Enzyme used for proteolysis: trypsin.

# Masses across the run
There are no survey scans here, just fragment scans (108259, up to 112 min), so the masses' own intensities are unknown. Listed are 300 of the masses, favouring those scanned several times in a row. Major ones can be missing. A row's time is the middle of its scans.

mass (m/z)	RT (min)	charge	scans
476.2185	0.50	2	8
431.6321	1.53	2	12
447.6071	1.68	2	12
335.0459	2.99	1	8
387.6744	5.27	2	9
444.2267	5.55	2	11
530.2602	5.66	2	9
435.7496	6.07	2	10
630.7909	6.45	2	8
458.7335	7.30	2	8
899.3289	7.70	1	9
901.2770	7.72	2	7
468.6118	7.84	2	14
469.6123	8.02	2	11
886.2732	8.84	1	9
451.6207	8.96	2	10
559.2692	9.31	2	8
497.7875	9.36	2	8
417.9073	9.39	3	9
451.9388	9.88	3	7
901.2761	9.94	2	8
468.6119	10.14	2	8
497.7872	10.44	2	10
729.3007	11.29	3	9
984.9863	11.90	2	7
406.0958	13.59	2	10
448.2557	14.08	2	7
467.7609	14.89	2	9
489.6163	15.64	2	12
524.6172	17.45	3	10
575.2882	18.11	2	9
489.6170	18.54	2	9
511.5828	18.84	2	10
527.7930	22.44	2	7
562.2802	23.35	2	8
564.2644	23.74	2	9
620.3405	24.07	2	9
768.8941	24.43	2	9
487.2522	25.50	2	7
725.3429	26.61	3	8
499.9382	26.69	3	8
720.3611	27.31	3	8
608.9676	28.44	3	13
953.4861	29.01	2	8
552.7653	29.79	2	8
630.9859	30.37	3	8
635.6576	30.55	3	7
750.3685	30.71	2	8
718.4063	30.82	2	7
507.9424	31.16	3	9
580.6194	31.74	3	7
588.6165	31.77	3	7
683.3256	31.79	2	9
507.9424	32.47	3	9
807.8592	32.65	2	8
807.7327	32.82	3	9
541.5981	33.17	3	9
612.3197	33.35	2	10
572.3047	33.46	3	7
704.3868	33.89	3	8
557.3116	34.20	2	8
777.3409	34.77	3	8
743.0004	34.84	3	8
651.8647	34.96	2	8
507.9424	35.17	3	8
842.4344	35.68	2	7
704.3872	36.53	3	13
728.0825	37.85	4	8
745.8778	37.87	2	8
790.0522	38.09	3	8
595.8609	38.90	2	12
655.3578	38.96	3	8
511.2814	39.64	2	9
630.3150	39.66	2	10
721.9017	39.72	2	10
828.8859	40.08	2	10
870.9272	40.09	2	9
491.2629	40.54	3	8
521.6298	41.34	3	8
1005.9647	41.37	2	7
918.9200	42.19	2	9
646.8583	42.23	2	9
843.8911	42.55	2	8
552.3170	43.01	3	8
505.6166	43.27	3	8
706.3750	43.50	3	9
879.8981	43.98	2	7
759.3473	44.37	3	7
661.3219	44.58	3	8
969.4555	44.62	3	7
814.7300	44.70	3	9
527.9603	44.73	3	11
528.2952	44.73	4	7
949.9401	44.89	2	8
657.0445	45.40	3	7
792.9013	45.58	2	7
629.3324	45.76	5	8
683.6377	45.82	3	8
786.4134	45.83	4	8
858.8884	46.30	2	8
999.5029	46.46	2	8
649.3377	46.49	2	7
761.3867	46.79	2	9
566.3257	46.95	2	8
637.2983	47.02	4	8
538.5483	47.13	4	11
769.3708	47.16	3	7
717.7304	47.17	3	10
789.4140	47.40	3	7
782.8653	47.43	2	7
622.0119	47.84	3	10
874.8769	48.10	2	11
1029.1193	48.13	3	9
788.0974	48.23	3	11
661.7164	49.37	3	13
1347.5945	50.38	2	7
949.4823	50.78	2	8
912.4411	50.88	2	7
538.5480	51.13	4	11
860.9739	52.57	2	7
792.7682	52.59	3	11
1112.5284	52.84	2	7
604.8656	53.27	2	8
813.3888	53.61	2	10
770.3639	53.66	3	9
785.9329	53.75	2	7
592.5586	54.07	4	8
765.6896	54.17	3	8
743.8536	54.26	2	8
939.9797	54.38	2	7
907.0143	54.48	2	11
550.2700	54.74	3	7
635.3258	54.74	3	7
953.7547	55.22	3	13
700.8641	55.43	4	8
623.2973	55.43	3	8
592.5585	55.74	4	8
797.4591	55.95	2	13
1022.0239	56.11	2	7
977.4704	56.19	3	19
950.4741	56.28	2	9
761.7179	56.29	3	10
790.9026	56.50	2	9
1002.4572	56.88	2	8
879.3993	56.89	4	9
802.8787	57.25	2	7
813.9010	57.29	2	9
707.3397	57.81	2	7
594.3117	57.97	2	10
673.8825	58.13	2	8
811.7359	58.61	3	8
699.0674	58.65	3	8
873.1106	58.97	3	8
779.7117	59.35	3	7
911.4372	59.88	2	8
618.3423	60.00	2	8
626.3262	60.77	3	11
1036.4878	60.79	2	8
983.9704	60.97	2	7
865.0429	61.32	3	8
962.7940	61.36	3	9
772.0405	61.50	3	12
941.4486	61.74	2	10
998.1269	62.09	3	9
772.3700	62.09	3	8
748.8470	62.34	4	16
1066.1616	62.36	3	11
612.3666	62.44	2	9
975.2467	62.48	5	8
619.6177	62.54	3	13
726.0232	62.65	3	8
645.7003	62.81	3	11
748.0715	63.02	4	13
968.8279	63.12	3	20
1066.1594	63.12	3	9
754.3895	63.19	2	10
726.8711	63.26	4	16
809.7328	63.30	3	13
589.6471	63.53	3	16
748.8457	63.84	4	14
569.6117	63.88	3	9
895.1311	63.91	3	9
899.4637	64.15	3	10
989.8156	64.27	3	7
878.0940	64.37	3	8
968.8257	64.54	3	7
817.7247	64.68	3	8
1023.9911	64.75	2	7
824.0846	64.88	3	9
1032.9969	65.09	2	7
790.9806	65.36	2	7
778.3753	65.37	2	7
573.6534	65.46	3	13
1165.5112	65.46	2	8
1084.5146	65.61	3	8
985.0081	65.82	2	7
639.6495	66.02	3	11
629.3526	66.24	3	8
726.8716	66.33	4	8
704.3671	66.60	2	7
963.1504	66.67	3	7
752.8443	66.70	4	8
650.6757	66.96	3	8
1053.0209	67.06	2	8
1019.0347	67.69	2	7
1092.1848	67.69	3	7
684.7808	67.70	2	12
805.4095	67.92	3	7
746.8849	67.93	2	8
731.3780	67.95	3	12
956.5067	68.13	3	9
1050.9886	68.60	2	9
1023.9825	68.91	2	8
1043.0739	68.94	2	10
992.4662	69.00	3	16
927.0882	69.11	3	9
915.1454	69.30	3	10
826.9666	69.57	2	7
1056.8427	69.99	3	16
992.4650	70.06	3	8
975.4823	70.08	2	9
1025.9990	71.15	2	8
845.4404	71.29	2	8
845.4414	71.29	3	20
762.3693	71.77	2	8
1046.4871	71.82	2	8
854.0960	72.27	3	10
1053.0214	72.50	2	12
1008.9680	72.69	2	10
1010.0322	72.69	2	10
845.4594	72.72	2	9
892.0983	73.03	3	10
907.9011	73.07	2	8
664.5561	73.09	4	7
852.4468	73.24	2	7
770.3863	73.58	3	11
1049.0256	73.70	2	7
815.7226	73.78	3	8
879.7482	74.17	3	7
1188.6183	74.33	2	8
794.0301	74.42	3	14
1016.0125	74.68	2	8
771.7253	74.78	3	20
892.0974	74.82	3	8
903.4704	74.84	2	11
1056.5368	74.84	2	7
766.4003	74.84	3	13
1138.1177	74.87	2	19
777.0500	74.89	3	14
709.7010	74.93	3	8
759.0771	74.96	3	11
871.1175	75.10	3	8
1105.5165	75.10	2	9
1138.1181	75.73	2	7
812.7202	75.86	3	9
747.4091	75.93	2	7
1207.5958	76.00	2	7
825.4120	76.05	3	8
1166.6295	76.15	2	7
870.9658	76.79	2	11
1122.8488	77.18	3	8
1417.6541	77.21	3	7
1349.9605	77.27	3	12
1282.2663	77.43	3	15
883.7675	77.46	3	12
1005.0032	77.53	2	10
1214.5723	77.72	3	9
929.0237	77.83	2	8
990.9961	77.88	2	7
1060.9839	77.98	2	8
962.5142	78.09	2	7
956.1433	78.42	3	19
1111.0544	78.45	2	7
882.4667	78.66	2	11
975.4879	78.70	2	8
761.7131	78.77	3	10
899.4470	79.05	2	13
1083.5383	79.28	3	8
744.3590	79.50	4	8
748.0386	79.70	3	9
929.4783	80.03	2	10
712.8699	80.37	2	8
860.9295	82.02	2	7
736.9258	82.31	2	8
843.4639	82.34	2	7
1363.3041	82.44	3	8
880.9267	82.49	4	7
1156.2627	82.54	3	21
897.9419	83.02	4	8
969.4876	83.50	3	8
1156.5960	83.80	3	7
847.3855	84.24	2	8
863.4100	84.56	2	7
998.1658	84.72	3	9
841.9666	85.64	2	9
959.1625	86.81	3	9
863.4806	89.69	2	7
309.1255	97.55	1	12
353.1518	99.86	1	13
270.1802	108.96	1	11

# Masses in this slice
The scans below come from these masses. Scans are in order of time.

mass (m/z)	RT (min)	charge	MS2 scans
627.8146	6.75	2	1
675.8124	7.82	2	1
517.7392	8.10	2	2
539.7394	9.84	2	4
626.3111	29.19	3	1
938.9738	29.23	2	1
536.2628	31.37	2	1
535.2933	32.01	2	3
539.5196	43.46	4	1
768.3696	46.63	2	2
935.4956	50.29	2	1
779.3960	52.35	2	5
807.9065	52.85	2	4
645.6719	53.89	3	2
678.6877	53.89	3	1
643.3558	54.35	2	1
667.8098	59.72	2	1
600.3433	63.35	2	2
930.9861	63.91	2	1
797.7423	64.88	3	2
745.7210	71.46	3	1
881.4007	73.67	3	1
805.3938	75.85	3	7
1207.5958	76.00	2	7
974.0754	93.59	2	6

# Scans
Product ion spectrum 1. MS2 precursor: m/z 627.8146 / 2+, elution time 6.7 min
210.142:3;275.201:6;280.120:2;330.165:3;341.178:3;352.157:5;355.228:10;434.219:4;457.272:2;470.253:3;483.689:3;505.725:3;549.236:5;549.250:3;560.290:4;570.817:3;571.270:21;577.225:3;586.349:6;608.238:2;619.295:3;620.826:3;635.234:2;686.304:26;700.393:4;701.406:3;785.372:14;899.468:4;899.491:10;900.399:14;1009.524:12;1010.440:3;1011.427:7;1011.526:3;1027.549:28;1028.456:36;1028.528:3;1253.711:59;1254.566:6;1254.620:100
Plausible peptides: {"ILQDVHDTGEK": "very strong, 99%"}
What each peak is: 434.219: y4 | 549.250: y5 | 686.304: y6 | 785.372: y7 | 900.399: y8 | 1028.456: y9 | 571.270: y10^2 | 355.228: b3 | 470.253: b4 | 1010.440: y9-18 | 1011.427: y9-17 | 505.725: y9-18^2 | 619.295: p-17^2 | 1254.620: p | 352.157: internal-DVH
Likely co-fragmented peptide: LIQAQNPDVKK (2+, m/z 627.36): 586.349: y5 | 700.393: y6 | 899.491: y8 | 1027.549: y9

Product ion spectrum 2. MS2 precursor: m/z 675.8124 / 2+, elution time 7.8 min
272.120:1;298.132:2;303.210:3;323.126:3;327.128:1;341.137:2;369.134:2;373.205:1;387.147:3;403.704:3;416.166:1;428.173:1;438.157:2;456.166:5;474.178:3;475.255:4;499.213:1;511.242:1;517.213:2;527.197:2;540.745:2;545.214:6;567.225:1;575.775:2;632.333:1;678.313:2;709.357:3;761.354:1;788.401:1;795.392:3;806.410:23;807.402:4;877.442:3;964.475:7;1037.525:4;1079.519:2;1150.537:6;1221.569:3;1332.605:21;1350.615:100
Plausible peptides: {"EAADSAPSFGDRK": "very strong, 99%"}
What each peak is: 303.210: y2 | 475.255: y4 | 709.357: y6 | 806.410: y7 | 403.704: y7^2 | 877.442: y8 | 964.475: y9 | 1150.537: y11 | 575.775: y11^2 | 1221.569: y12 | 272.120: b3 | 387.147: b4 | 474.178: b5 | 545.214: b6 | 788.401: y7-18 | 369.134: b4-18 | 456.166: b5-18 | 527.197: b6-18 | 1350.615: p

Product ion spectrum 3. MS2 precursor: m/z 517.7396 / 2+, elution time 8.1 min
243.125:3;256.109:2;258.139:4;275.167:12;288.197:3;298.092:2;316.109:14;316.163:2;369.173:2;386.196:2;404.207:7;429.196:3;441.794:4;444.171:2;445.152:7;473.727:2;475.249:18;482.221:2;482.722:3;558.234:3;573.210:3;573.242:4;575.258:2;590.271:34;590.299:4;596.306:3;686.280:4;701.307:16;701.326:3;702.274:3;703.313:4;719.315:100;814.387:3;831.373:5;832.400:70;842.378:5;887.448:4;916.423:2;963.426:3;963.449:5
Plausible peptides: {"AMIEDAEQK": "very strong, 99%"}
What each peak is: 275.167: y2 | 404.207: y3 | 475.249: y4 | 590.271: y5 | 719.315: y6 | 832.400: y7 | 963.449: y8 | 482.221: y8^2 | 316.163: b3 | 258.139: y2-17 | 386.196: y3-18 | 573.242: y5-17 | 701.307: y6-18 | 702.274: y6-17 | 814.387: y7-18 | 316.109: internal-EDA | 429.196: internal-IEDA | 444.171: internal-DAEQ | 445.152: internal-EDAE

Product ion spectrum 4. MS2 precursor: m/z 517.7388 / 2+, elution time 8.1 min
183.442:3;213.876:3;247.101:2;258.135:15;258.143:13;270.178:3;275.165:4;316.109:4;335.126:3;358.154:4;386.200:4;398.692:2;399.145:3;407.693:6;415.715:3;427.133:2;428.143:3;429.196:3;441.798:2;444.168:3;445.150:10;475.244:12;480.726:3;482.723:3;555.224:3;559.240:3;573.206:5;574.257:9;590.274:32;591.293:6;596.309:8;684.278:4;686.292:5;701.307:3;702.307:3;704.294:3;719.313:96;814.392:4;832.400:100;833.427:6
The same precursor as scan 3 and at about the same time. Recurring here: scan 3's y4, y5, y6 and y7.
Plausible peptides: {"AMIEDAEQK": "very strong, 98%"}
What each peak is: 475.244: y4 | 590.274: y5 | 719.313: y6 | 832.400: y7 | 258.143: y2-17 | 386.200: y3-18 | 701.307: y6-18 | 702.307: y6-17 | 814.392: y7-18 | 407.693: y7-18^2 | 429.196: internal-IEDA

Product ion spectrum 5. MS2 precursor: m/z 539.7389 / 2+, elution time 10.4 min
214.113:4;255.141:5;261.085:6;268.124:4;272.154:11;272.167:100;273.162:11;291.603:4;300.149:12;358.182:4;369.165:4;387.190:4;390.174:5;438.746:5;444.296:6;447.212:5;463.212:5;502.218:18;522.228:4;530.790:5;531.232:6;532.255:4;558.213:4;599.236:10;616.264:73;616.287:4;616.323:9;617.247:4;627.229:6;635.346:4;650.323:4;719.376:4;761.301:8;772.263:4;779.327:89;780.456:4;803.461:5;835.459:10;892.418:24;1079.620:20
Plausible peptides: {"GELYNDDPR": "very strong, 99%"}
What each peak is: 272.167: y2 | 387.190: y3 | 502.218: y4 | 616.264: y5 | 779.327: y6 | 390.174: y6^2 | 892.418: y7 | 300.149: b3 | 463.212: b4 | 255.141: y2-17 | 599.236: y5-17 | 761.301: y6-18 | 272.154: a3 | 531.232: p-17^2

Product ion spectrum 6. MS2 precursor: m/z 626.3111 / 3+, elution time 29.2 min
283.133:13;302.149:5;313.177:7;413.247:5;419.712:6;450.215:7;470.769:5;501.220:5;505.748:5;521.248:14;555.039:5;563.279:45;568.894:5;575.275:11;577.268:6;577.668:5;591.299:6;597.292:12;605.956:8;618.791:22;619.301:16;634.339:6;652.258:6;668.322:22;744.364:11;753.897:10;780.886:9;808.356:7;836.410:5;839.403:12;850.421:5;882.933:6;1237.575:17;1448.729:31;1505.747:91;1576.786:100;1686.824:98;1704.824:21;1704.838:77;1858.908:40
Plausible peptides: {"ATQAGLVSHYSQIADSTK": "very strong, 99%"}
What each peak is: 450.215: y4 | 521.248: y5 | 634.339: y6 | 575.275: y10^2 | 618.791: y11^2 | 668.322: y12^2 | 1448.729: y13 | 1505.747: y14 | 1576.786: y15 | 1704.838: y16 | 744.364: y14-18^2 | 1686.824: y16-18 | 283.133: b3-18 | 505.748: b10-18^2

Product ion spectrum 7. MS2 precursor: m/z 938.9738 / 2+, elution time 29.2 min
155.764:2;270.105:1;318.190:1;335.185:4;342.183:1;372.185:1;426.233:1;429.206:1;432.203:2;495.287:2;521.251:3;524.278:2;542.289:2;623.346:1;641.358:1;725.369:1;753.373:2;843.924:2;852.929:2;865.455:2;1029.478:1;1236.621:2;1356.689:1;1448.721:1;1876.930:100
Plausible peptides: {"ATQAGLVSHYSQIADSTK": "strong, 90%"}
What each peak is: 335.185: y3 | 521.251: y5 | 1448.721: y13 | 753.373: y14^2 | 852.929: y16^2 | 372.185: b4 | 429.206: b5 | 542.289: b6 | 641.358: b7 | 865.455: b9 | 1356.689: b13 | 432.203: y4-18 | 843.924: y16-18^2 | 524.278: b6-18 | 623.346: b7-18 | 1876.930: p

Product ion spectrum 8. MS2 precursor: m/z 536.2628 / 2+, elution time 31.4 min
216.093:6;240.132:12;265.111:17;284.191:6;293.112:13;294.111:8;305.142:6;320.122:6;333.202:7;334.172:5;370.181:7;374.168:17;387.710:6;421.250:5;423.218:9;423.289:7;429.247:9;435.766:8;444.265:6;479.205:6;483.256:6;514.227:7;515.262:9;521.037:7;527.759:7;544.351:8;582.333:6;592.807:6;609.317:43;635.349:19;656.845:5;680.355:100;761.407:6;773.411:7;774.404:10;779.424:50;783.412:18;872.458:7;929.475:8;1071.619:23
Plausible peptides: {"EYVASVFEK": "moderate, 75%", "anything else": "very weak, 25%"}
What each peak is: 423.218: y3 | 609.317: y5 | 680.355: y6 | 779.424: y7 | 293.112: b2 | 761.407: y7-18 | 374.168: b3-18 | 527.759: p-17^2 | 334.172: internal-YVA

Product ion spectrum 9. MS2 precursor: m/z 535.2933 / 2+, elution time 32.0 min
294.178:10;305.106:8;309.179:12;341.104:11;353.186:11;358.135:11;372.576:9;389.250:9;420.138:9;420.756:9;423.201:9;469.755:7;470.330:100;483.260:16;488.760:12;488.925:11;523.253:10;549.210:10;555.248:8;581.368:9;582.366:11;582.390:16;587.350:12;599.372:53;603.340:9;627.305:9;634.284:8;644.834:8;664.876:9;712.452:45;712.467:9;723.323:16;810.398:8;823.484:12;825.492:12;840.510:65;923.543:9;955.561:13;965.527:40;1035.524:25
Plausible peptides: {"NDQLEPLIK": "very strong, 99%"}
What each peak is: 470.330: y4 | 599.372: y5 | 712.467: y6 | 840.510: y7 | 420.756: y7^2 | 955.561: y8 | 358.135: b3 | 810.398: b7 | 581.368: y5-18 | 823.484: y7-17 | 469.755: y8-17^2 | 341.104: b3-17

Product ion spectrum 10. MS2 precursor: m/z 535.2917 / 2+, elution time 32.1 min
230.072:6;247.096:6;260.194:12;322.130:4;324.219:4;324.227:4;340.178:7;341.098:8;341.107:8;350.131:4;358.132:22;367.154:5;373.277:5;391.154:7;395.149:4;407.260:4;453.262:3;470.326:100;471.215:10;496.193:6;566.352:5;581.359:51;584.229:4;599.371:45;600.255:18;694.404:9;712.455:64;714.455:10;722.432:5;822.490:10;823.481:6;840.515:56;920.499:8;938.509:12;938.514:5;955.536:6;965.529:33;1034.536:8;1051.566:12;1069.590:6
The same precursor as scan 9 and at about the same time. Shared peaks include that scan's b3, y4, y5, y6 and y7.
Plausible peptides: {"NDQLEPLIK": "very strong, 99%"}
What each peak is: 260.194: y2 | 373.277: y3 | 470.326: y4 | 599.371: y5 | 712.455: y6 | 840.515: y7 | 955.536: y8 | 230.072: b2 | 358.132: b3 | 471.215: b4 | 600.255: b5 | 581.359: y5-18 | 823.481: y7-17 | 938.514: y8-17 | 341.107: b3-17 | 324.227: internal-PLI

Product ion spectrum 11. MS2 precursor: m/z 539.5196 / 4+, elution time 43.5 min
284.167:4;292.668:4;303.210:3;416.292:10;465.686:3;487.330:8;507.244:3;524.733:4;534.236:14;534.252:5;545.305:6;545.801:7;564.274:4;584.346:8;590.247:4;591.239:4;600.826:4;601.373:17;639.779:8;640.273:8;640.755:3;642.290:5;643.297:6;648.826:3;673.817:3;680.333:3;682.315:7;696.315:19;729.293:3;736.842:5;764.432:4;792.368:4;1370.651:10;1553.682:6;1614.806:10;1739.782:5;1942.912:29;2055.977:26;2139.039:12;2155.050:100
Plausible peptides: {"VINLDKESEPDIYNAIKR, carrying a calcium ion in place of two protons (+37.947 Da) at an undetermined site": "strong, 90%"}
What each peak is: 303.210: y2 | 416.292: y3 | 487.330: y4 | 601.373: y5 | 764.432: y6 | 545.305: y9^2 | 736.842: y12^2 | 534.252: y13^3 | 1942.912: y16 | 2055.977: y17 | 639.779: b11^2 | 696.315: b12^2 | 1739.782: b15 | 584.346: y5-17 | 600.826: y10-18^2 | 792.368: y13-17^2 | 524.733: b9-18^2 | 2155.050: p | 545.801: y9^2 M+1

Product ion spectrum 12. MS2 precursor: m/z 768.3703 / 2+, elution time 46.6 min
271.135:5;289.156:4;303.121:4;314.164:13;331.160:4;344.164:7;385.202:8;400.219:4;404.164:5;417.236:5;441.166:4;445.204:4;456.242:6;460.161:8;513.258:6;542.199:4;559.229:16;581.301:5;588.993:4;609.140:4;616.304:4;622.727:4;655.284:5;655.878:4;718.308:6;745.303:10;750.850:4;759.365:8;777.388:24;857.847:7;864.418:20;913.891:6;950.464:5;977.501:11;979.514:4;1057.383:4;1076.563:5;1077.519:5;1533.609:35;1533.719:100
Plausible peptides: {"TENDVISC[Carbamidomethyl]TIDIR": "strong, 90%"}
What each peak is: 777.388: y6 | 864.418: y7 | 977.501: y8 | 1076.563: y9 | 460.161: b4 | 559.229: b5 | 759.365: b7 | 542.199: b5-17 | 655.284: b6-17

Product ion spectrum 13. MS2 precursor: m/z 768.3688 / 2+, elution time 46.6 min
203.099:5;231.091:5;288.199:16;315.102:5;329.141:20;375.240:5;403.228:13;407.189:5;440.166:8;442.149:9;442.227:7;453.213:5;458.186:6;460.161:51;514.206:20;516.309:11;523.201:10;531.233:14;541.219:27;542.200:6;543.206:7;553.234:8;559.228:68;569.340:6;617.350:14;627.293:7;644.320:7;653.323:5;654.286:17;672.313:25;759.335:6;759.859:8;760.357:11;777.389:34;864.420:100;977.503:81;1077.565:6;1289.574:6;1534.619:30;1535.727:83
Same precursor as scan 12 and at about the same time. Shared peaks include scan 12's b4, b5, y6, y7 and y8.
Plausible peptides: {"TENDVISC[Carbamidomethyl]TIDIR": "very strong, 99%"}
What each peak is: 288.199: y2 | 403.228: y3 | 516.309: y4 | 617.350: y5 | 777.389: y6 | 864.420: y7 | 977.503: y8 | 653.323: y11^2 | 231.091: b2 | 460.161: b4 | 559.228: b5 | 672.313: b6 | 759.335: b7 | 760.357: y6-17 | 644.320: y11-18^2 | 442.149: b4-18 | 541.219: b5-18 | 542.200: b5-17 | 203.099: a2 | 531.233: a5 | 759.859: p-17^2 | 1535.727: p | 329.141: internal-NDV | 442.227: internal-NDVI | 458.186: internal-ENDV

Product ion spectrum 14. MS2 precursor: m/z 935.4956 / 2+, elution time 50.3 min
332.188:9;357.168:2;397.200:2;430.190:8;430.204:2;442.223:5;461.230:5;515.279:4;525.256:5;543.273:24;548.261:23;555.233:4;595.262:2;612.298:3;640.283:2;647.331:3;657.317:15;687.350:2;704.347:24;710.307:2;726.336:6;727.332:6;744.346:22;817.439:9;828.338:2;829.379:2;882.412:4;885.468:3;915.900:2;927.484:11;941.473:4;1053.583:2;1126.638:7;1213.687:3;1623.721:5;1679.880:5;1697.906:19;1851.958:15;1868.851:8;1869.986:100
Plausible peptides: {"TAQELNSPVILGVSEGAGK": "very strong, 99%"}
What each peak is: 332.188: y4 | 461.230: y5 | 548.261: y6 | 647.331: y7 | 704.347: y8 | 817.439: y9 | 1126.638: y12 | 1213.687: y13 | 1697.906: y17 | 430.190: b4 | 543.273: b5 | 657.317: b6 | 744.346: b7 | 1679.880: y17-18 | 525.256: b5-18 | 640.283: b6-17 | 726.336: b7-18 | 727.332: b7-17 | 515.279: a5 | 1869.986: p | 442.223: internal-AQEL

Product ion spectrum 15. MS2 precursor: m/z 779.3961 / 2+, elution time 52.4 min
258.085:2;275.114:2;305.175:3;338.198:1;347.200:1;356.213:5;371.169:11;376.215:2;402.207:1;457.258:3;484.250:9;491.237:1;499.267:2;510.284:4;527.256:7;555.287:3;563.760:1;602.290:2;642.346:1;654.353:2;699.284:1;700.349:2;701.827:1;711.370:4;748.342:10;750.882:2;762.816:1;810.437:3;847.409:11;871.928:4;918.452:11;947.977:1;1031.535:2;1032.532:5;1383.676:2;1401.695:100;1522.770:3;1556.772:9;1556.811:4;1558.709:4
Plausible peptides: {"GVPC[Carbamidomethyl]LIAVEQDATGK": "very strong, 99%"}
What each peak is: 305.175: y3 | 376.215: y4 | 491.237: y5 | 748.342: y7 | 847.409: y8 | 918.452: y9 | 1031.535: y10 | 1401.695: y13 | 750.882: y14^2 | 527.256: b5 | 711.370: b7 | 810.437: b8 | 1383.676: y13-18 | 499.267: a5 | 371.169: internal-PC[Carbamidomethyl]L | 555.287: internal-PC[Carbamidomethyl]LIA

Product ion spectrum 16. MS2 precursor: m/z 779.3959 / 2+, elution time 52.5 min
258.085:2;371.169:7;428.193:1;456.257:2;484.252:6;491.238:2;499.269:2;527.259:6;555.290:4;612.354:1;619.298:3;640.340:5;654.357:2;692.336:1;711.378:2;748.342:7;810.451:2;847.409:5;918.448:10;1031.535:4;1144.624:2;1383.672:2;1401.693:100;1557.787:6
Same precursor as scan 15 and at about the same time. The peaks in common include scan 15's b7, b8, y5, y7, y8, y9, y10 and y13.
Plausible peptides: {"GVPC[Carbamidomethyl]LIAVEQDATGK": "very strong, 99%"}
What each peak is: 491.238: y5 | 619.298: y6 | 748.342: y7 | 847.409: y8 | 918.448: y9 | 1031.535: y10 | 1144.624: y11 | 1401.693: y13 | 527.259: b5 | 640.340: b6 | 711.378: b7 | 810.451: b8 | 1383.672: y13-18 | 692.336: y13-18^2 | 499.269: a5 | 1557.787: p | 371.169: internal-PC[Carbamidomethyl]L | 484.252: internal-PC[Carbamidomethyl]LI | 555.290: internal-PC[Carbamidomethyl]LIA | 654.357: internal-PC[Carbamidomethyl]LIAV

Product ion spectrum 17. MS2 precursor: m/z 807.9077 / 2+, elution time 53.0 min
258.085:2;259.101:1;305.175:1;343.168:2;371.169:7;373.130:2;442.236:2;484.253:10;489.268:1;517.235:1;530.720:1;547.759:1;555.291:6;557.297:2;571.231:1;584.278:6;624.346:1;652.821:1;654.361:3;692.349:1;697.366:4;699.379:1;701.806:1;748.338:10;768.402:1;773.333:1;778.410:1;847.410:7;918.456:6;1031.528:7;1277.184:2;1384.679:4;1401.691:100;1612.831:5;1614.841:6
Plausible peptides: {"[Carbamidomethyl]-GVPC[Carbamidomethyl]LIAVEQDATGK": "weak, 40%", "anything else": "weak, 60%"}
What each peak is: 305.175: y3 | 748.338: y7 | 847.410: y8 | 918.456: y9 | 1031.528: y10 | 652.821: y12^2 | 1401.691: y13 | 584.278: b5 | 697.366: b6 | 768.402: b7 | 1384.679: y13-17 | 692.349: y13-18^2 | 371.169: internal-PC[Carbamidomethyl]L | 373.130: internal-EQD | 484.253: internal-PC[Carbamidomethyl]LI | 555.291: internal-PC[Carbamidomethyl]LIA | 654.361: internal-PC[Carbamidomethyl]LIAV

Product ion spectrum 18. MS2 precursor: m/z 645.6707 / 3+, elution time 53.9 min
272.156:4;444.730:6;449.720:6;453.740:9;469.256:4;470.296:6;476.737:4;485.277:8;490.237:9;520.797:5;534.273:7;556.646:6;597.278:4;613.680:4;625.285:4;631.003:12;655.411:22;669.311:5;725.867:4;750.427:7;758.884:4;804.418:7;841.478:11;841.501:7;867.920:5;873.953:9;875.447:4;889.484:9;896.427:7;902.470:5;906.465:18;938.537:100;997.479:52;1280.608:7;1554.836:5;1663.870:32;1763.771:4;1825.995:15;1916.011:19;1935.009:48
Plausible peptides: {"TGIGRPGPC[Carbamidomethyl]TPWGKPALGL": "very strong, 99%"}
What each peak is: 470.296: y5 | 655.411: y7 | 841.501: y8 | 938.537: y9 | 725.867: y14^2 | 1663.870: y16 | 272.156: b3 | 485.277: b5 | 896.427: b9 | 997.479: b10 | 1280.608: b12 | 669.311: b13^2 | 873.953: b17^2 | 902.470: b18^2 | 490.237: b10-18^2 | 1935.009: p

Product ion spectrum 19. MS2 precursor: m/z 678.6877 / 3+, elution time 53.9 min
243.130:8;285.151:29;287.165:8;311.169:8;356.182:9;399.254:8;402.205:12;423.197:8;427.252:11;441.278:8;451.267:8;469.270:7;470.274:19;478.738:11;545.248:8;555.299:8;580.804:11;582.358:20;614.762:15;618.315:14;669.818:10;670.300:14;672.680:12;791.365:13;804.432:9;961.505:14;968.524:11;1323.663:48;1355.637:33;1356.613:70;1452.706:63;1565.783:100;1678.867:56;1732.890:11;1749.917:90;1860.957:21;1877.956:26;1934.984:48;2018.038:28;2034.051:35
Plausible peptides: {"VGQALLEYAQGTGKWDAVK": "very strong, 99%"}
What each peak is: 618.315: y5 | 961.505: y9 | 580.804: y11^2 | 1323.663: y12 | 1452.706: y13 | 1565.783: y14 | 1678.867: y15 | 1749.917: y16 | 1877.956: y17 | 1934.984: y18 | 285.151: b3 | 469.270: b5 | 582.358: b6 | 1732.890: y16-17 | 1860.957: y17-17 | 451.267: b5-18 | 441.278: a5 | 672.680: p-18^3 | 2034.051: p | 243.130: internal-LE | 427.252: internal-ALLE

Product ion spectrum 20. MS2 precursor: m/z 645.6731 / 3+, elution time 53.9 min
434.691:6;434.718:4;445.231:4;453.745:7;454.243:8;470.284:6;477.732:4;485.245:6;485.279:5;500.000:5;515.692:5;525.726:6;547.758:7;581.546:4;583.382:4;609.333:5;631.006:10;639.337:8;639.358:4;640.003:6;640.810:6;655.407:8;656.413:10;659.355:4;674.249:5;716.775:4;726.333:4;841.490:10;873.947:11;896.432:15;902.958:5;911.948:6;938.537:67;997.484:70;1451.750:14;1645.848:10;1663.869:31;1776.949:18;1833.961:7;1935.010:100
The same precursor as scan 18 and at about the same time. The peaks in common include scan 18's b5, b9, b10, b17^2, y7, y8, y9 and y16.
Plausible peptides: {"TGIGRPGPC[Carbamidomethyl]TPWGKPALGL": "very strong, 99%"}
What each peak is: 655.407: y7 | 841.490: y8 | 938.537: y9 | 1663.869: y16 | 1776.949: y17 | 1833.961: y18 | 485.279: b5 | 639.358: b7 | 896.432: b9 | 997.484: b10 | 640.810: b12^2 | 873.947: b17^2 | 1645.848: y16-18 | 640.003: p-17^3 | 1935.010: p

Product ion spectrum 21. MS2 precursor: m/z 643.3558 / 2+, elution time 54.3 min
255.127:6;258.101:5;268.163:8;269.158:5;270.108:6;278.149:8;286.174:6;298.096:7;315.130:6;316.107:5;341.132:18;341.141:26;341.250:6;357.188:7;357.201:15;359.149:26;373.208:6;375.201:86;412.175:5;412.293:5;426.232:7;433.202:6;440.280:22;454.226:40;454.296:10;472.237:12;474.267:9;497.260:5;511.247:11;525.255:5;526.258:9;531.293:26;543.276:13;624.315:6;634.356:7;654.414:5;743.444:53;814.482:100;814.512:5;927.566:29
Plausible peptides: {"ADATIAVIGVPMK": "very strong, 99%"}
What each peak is: 278.149: y2 | 375.201: y3 | 474.267: y4 | 531.293: y5 | 743.444: y7 | 814.482: y8 | 927.566: y9 | 359.149: b4 | 472.237: b5 | 543.276: b6 | 341.141: b4-18 | 454.226: b5-18 | 525.255: b6-18 | 634.356: p-18^2 | 268.163: internal-ATI-18 | 286.174: internal-ATI

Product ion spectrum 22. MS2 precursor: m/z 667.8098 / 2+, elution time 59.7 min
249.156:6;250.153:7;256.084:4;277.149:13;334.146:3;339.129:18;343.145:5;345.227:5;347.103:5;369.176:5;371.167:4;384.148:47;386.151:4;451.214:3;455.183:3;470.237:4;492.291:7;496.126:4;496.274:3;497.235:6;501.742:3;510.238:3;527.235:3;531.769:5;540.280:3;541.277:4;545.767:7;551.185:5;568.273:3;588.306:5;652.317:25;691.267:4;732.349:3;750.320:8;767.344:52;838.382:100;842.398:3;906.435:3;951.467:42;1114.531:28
Plausible peptides: no peptide assigned

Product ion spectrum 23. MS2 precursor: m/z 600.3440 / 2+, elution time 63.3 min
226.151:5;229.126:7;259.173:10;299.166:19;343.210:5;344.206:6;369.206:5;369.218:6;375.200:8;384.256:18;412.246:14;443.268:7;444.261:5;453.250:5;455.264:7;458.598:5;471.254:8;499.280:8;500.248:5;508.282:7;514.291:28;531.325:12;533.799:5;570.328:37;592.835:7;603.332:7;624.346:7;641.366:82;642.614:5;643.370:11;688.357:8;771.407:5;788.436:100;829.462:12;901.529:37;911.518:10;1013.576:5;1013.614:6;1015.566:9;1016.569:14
Plausible peptides: {"ALNLFANLRPA": "very strong, 99%"}
What each peak is: 343.210: y3 | 570.328: y5 | 641.366: y6 | 788.436: y7 | 901.529: y8 | 1015.566: y9 | 508.282: y9^2 | 299.166: b3 | 412.246: b4 | 1013.576: b9 | 624.346: y6-17 | 771.407: y7-17 | 384.256: a4 | 375.200: internal-NLF | 455.264: internal-ANLR

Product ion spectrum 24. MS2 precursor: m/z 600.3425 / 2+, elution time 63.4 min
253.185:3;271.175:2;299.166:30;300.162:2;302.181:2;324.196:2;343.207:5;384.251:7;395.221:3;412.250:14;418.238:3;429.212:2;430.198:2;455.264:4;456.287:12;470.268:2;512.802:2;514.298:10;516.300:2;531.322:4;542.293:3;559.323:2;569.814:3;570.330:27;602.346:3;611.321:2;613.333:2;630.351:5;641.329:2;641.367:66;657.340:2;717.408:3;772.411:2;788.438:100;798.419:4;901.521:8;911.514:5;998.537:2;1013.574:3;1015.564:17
Same precursor as scan 23 and at about the same time. Recurring here: that scan's b4, b9, y3, y5, y6, y7, y8 and y9.
Plausible peptides: {"ALNLFANLRPA": "very strong, 99%"}
What each peak is: 343.207: y3 | 456.287: y4 | 570.330: y5 | 641.367: y6 | 788.438: y7 | 901.521: y8 | 1015.564: y9 | 299.166: b3 | 412.250: b4 | 559.323: b5 | 630.351: b6 | 1013.574: b9 | 998.537: y9-17 | 395.221: b4-17 | 542.293: b5-17 | 613.333: b6-17 | 271.175: a3 | 531.322: a5

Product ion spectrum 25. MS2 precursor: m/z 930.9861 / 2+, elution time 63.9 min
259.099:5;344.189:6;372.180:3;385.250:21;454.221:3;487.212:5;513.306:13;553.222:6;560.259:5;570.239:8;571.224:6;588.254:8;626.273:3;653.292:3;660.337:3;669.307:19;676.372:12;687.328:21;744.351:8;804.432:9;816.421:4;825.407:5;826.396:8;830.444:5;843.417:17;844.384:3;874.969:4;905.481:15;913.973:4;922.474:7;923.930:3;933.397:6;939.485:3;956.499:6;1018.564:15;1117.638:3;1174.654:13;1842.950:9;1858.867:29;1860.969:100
Plausible peptides: {"NSGIDTVGVLTQYQPLR": "very strong, 99%"}
What each peak is: 385.250: y3 | 513.306: y4 | 676.372: y5 | 804.432: y6 | 905.481: y7 | 1018.564: y8 | 1117.638: y9 | 1174.654: y10 | 830.444: y15^2 | 259.099: b3 | 372.180: b4 | 487.212: b5 | 588.254: b6 | 687.328: b7 | 744.351: b8 | 843.417: b9 | 956.499: b10 | 570.239: b6-18 | 571.224: b6-17 | 669.307: b7-18 | 825.407: b9-18 | 826.396: b9-17 | 939.485: b10-17 | 344.189: a4 | 922.474: p-17^2 | 1860.969: p

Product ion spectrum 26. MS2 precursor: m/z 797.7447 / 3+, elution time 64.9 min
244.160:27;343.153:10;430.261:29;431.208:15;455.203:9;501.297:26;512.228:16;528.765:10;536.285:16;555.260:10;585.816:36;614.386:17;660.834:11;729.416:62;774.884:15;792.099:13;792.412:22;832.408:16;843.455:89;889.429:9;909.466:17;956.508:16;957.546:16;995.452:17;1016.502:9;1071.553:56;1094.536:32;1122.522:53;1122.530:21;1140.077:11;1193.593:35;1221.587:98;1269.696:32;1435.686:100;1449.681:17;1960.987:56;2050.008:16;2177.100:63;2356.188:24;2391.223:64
Plausible peptides: {"ITSEGYDKEVVVDINDLASVPK": "very strong, 99%"}
What each peak is: 244.160: y2 | 430.261: y4 | 501.297: y5 | 614.386: y6 | 729.416: y7 | 843.455: y8 | 1071.553: y10 | 536.285: y10^2 | 585.816: y11^2 | 1269.696: y12 | 1960.987: y18 | 2177.100: y20 | 431.208: b4 | 512.228: b9^2 | 1122.530: b10 | 1221.587: b11 | 660.834: b12^2 | 1435.686: b13 | 774.884: b14^2 | 889.429: b16^2 | 1016.502: b19-17^2 | 1094.536: a10 | 1193.593: a11 | 2391.223: p

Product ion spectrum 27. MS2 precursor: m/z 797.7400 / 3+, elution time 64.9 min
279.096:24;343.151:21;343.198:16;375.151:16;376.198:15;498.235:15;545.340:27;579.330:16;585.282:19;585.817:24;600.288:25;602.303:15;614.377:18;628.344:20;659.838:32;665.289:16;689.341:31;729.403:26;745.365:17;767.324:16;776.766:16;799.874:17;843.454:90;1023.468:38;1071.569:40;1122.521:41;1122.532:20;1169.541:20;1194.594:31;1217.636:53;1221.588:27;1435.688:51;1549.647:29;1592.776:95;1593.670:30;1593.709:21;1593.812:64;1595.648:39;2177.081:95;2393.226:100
Same precursor as scan 26 and at about the same time. Recurring here: that scan's b11, b13, y6, y7, y8, y10, y11^2 and y20.
Plausible peptides: {"ITSEGYDKEVVVDINDLASVPK": "strong, 90%"}
What each peak is: 614.377: y6 | 729.403: y7 | 843.454: y8 | 1071.569: y10 | 585.817: y11^2 | 2177.081: y20 | 1023.468: b9 | 1122.532: b10 | 1221.588: b11 | 1435.688: b13 | 602.303: b11-18^2 | 375.151: internal-TSEG

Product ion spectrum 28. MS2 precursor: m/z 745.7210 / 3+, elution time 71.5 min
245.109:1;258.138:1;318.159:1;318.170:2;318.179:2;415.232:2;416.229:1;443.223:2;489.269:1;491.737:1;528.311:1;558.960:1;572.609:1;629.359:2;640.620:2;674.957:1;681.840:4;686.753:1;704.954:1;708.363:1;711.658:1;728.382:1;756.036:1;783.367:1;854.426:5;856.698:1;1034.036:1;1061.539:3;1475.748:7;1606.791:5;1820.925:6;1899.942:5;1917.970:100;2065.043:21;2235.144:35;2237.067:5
Plausible peptides: {"IGFPITMISNGPGRDDIIYR": "strong, 90%"}
What each peak is: 681.840: y12^2 | 1475.748: y13 | 1606.791: y14 | 854.426: y15^2 | 1820.925: y16 | 1917.970: y17 | 2065.043: y18 | 1061.539: y19^2 | 318.179: b3 | 415.232: b4 | 528.311: b5 | 629.359: b6 | 1899.942: y17-18 | 2235.144: p

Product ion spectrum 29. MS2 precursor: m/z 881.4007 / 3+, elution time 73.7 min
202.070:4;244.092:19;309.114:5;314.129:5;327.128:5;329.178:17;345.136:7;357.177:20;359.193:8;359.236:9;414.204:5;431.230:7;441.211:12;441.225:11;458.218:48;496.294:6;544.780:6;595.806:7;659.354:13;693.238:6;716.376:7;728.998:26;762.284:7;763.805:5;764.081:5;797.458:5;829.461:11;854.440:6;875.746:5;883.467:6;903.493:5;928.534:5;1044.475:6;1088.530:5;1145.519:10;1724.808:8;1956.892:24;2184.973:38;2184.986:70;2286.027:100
Plausible peptides: {"DAGITPMTMDDAYATC[Carbamidomethyl]VIGYHLAR": "very strong, 99%"}
What each peak is: 359.236: y3 | 496.294: y4 | 659.354: y5 | 716.376: y6 | 829.461: y7 | 928.534: y8 | 544.780: y9^2 | 1724.808: y15 | 1956.892: y17 | 1044.475: y18^2 | 2184.986: y19 | 2286.027: y20 | 244.092: b3 | 357.177: b4 | 458.218: b5 | 329.178: a4 | 875.746: p-17^3

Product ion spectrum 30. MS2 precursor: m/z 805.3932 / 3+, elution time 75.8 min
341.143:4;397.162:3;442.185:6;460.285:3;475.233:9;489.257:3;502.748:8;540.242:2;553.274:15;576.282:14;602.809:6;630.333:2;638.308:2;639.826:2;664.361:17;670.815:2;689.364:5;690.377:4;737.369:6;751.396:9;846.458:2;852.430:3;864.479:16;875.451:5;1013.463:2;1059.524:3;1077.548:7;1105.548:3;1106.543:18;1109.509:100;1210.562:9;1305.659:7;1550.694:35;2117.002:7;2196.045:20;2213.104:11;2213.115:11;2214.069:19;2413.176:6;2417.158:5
Plausible peptides: {"SLPPAGDILPNETPC[Carbamidomethyl]YITGWGR": "very strong, 99%"}
What each peak is: 475.233: y4 | 576.282: y5 | 689.364: y6 | 852.430: y7 | 1109.509: y9 | 1210.562: y10 | 1550.694: y13 | 2117.002: y19 | 2214.069: y20 | 638.308: b7 | 751.396: b8 | 864.479: b9 | 1305.659: b13 | 2196.045: y20-18 | 846.458: b9-18 | 341.143: internal-PNE

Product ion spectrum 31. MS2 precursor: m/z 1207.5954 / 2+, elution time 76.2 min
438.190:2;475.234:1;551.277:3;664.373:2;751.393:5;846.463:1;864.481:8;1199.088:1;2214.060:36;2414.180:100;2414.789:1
Same neutral mass as scan 30, in a different charge state and at about the same time. The peaks in common include that scan's b8, b9, y4 and y20.
Plausible peptides: {"SLPPAGDILPNETPC[Carbamidomethyl]YITGWGR": "weak, 60%", "anything else": "weak, 40%"}
What each peak is: 475.234: y4 | 2214.060: y20 | 751.393: b8 | 864.481: b9 | 846.463: b9-18 | 1199.088: p-17^2 | 2414.180: p

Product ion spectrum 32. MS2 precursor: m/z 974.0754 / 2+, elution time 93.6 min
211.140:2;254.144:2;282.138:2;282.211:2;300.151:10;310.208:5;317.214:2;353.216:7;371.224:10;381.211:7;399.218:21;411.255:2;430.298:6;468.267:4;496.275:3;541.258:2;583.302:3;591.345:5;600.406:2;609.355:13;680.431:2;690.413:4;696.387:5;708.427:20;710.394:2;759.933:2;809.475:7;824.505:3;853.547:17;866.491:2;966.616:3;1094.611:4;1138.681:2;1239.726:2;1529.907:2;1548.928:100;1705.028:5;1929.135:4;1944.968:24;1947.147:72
Plausible peptides: {"ELGVPLVTGDIPGVAVILGK": "very strong, 99%"}
What each peak is: 317.214: y3 | 430.298: y4 | 600.406: y6 | 853.547: y9 | 966.616: y10 | 1138.681: y12 | 1239.726: y13 | 1548.928: y16 | 824.505: y17^2 | 1705.028: y18 | 300.151: b3 | 399.218: b4 | 496.275: b5 | 609.355: b6 | 708.427: b7 | 809.475: b8 | 866.491: b9 | 1094.611: b11 | 381.211: b4-18 | 591.345: b6-18 | 690.413: b7-18 | 680.431: a7 | 1947.147: p | 583.302: internal-PLVTGD

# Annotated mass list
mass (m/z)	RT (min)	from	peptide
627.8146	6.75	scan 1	ILQDVHDTGEK
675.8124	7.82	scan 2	EAADSAPSFGDRK
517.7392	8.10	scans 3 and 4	AMIEDAEQK
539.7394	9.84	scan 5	GELYNDDPR
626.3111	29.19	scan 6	ATQAGLVSHYSQIADSTK
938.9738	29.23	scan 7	ATQAGLVSHYSQIADSTK
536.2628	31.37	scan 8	EYVASVFEK (uncertain)
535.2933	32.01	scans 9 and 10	NDQLEPLIK
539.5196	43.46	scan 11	VINLDKESEPDIYNAIKR, carrying a calcium ion in place of two protons (+37.947 Da) at an undetermined site
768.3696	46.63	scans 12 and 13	TENDVISC[Carbamidomethyl]TIDIR
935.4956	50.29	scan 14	TAQELNSPVILGVSEGAGK
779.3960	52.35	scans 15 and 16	GVPC[Carbamidomethyl]LIAVEQDATGK
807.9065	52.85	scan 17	[Carbamidomethyl]-GVPC[Carbamidomethyl]LIAVEQDATGK (only a guess)
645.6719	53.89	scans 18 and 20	TGIGRPGPC[Carbamidomethyl]TPWGKPALGL
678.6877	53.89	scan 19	VGQALLEYAQGTGKWDAVK
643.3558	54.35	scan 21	ADATIAVIGVPMK
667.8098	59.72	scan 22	unknown
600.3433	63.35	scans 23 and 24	ALNLFANLRPA
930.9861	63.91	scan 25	NSGIDTVGVLTQYQPLR
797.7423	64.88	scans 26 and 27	ITSEGYDKEVVVDINDLASVPK
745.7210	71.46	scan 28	IGFPITMISNGPGRDDIIYR
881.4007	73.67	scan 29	DAGITPMTMDDAYATC[Carbamidomethyl]VIGYHLAR
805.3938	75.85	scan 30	SLPPAGDILPNETPC[Carbamidomethyl]YITGWGR
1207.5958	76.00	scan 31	SLPPAGDILPNETPC[Carbamidomethyl]YITGWGR (uncertain)
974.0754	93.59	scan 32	ELGVPLVTGDIPGVAVILGK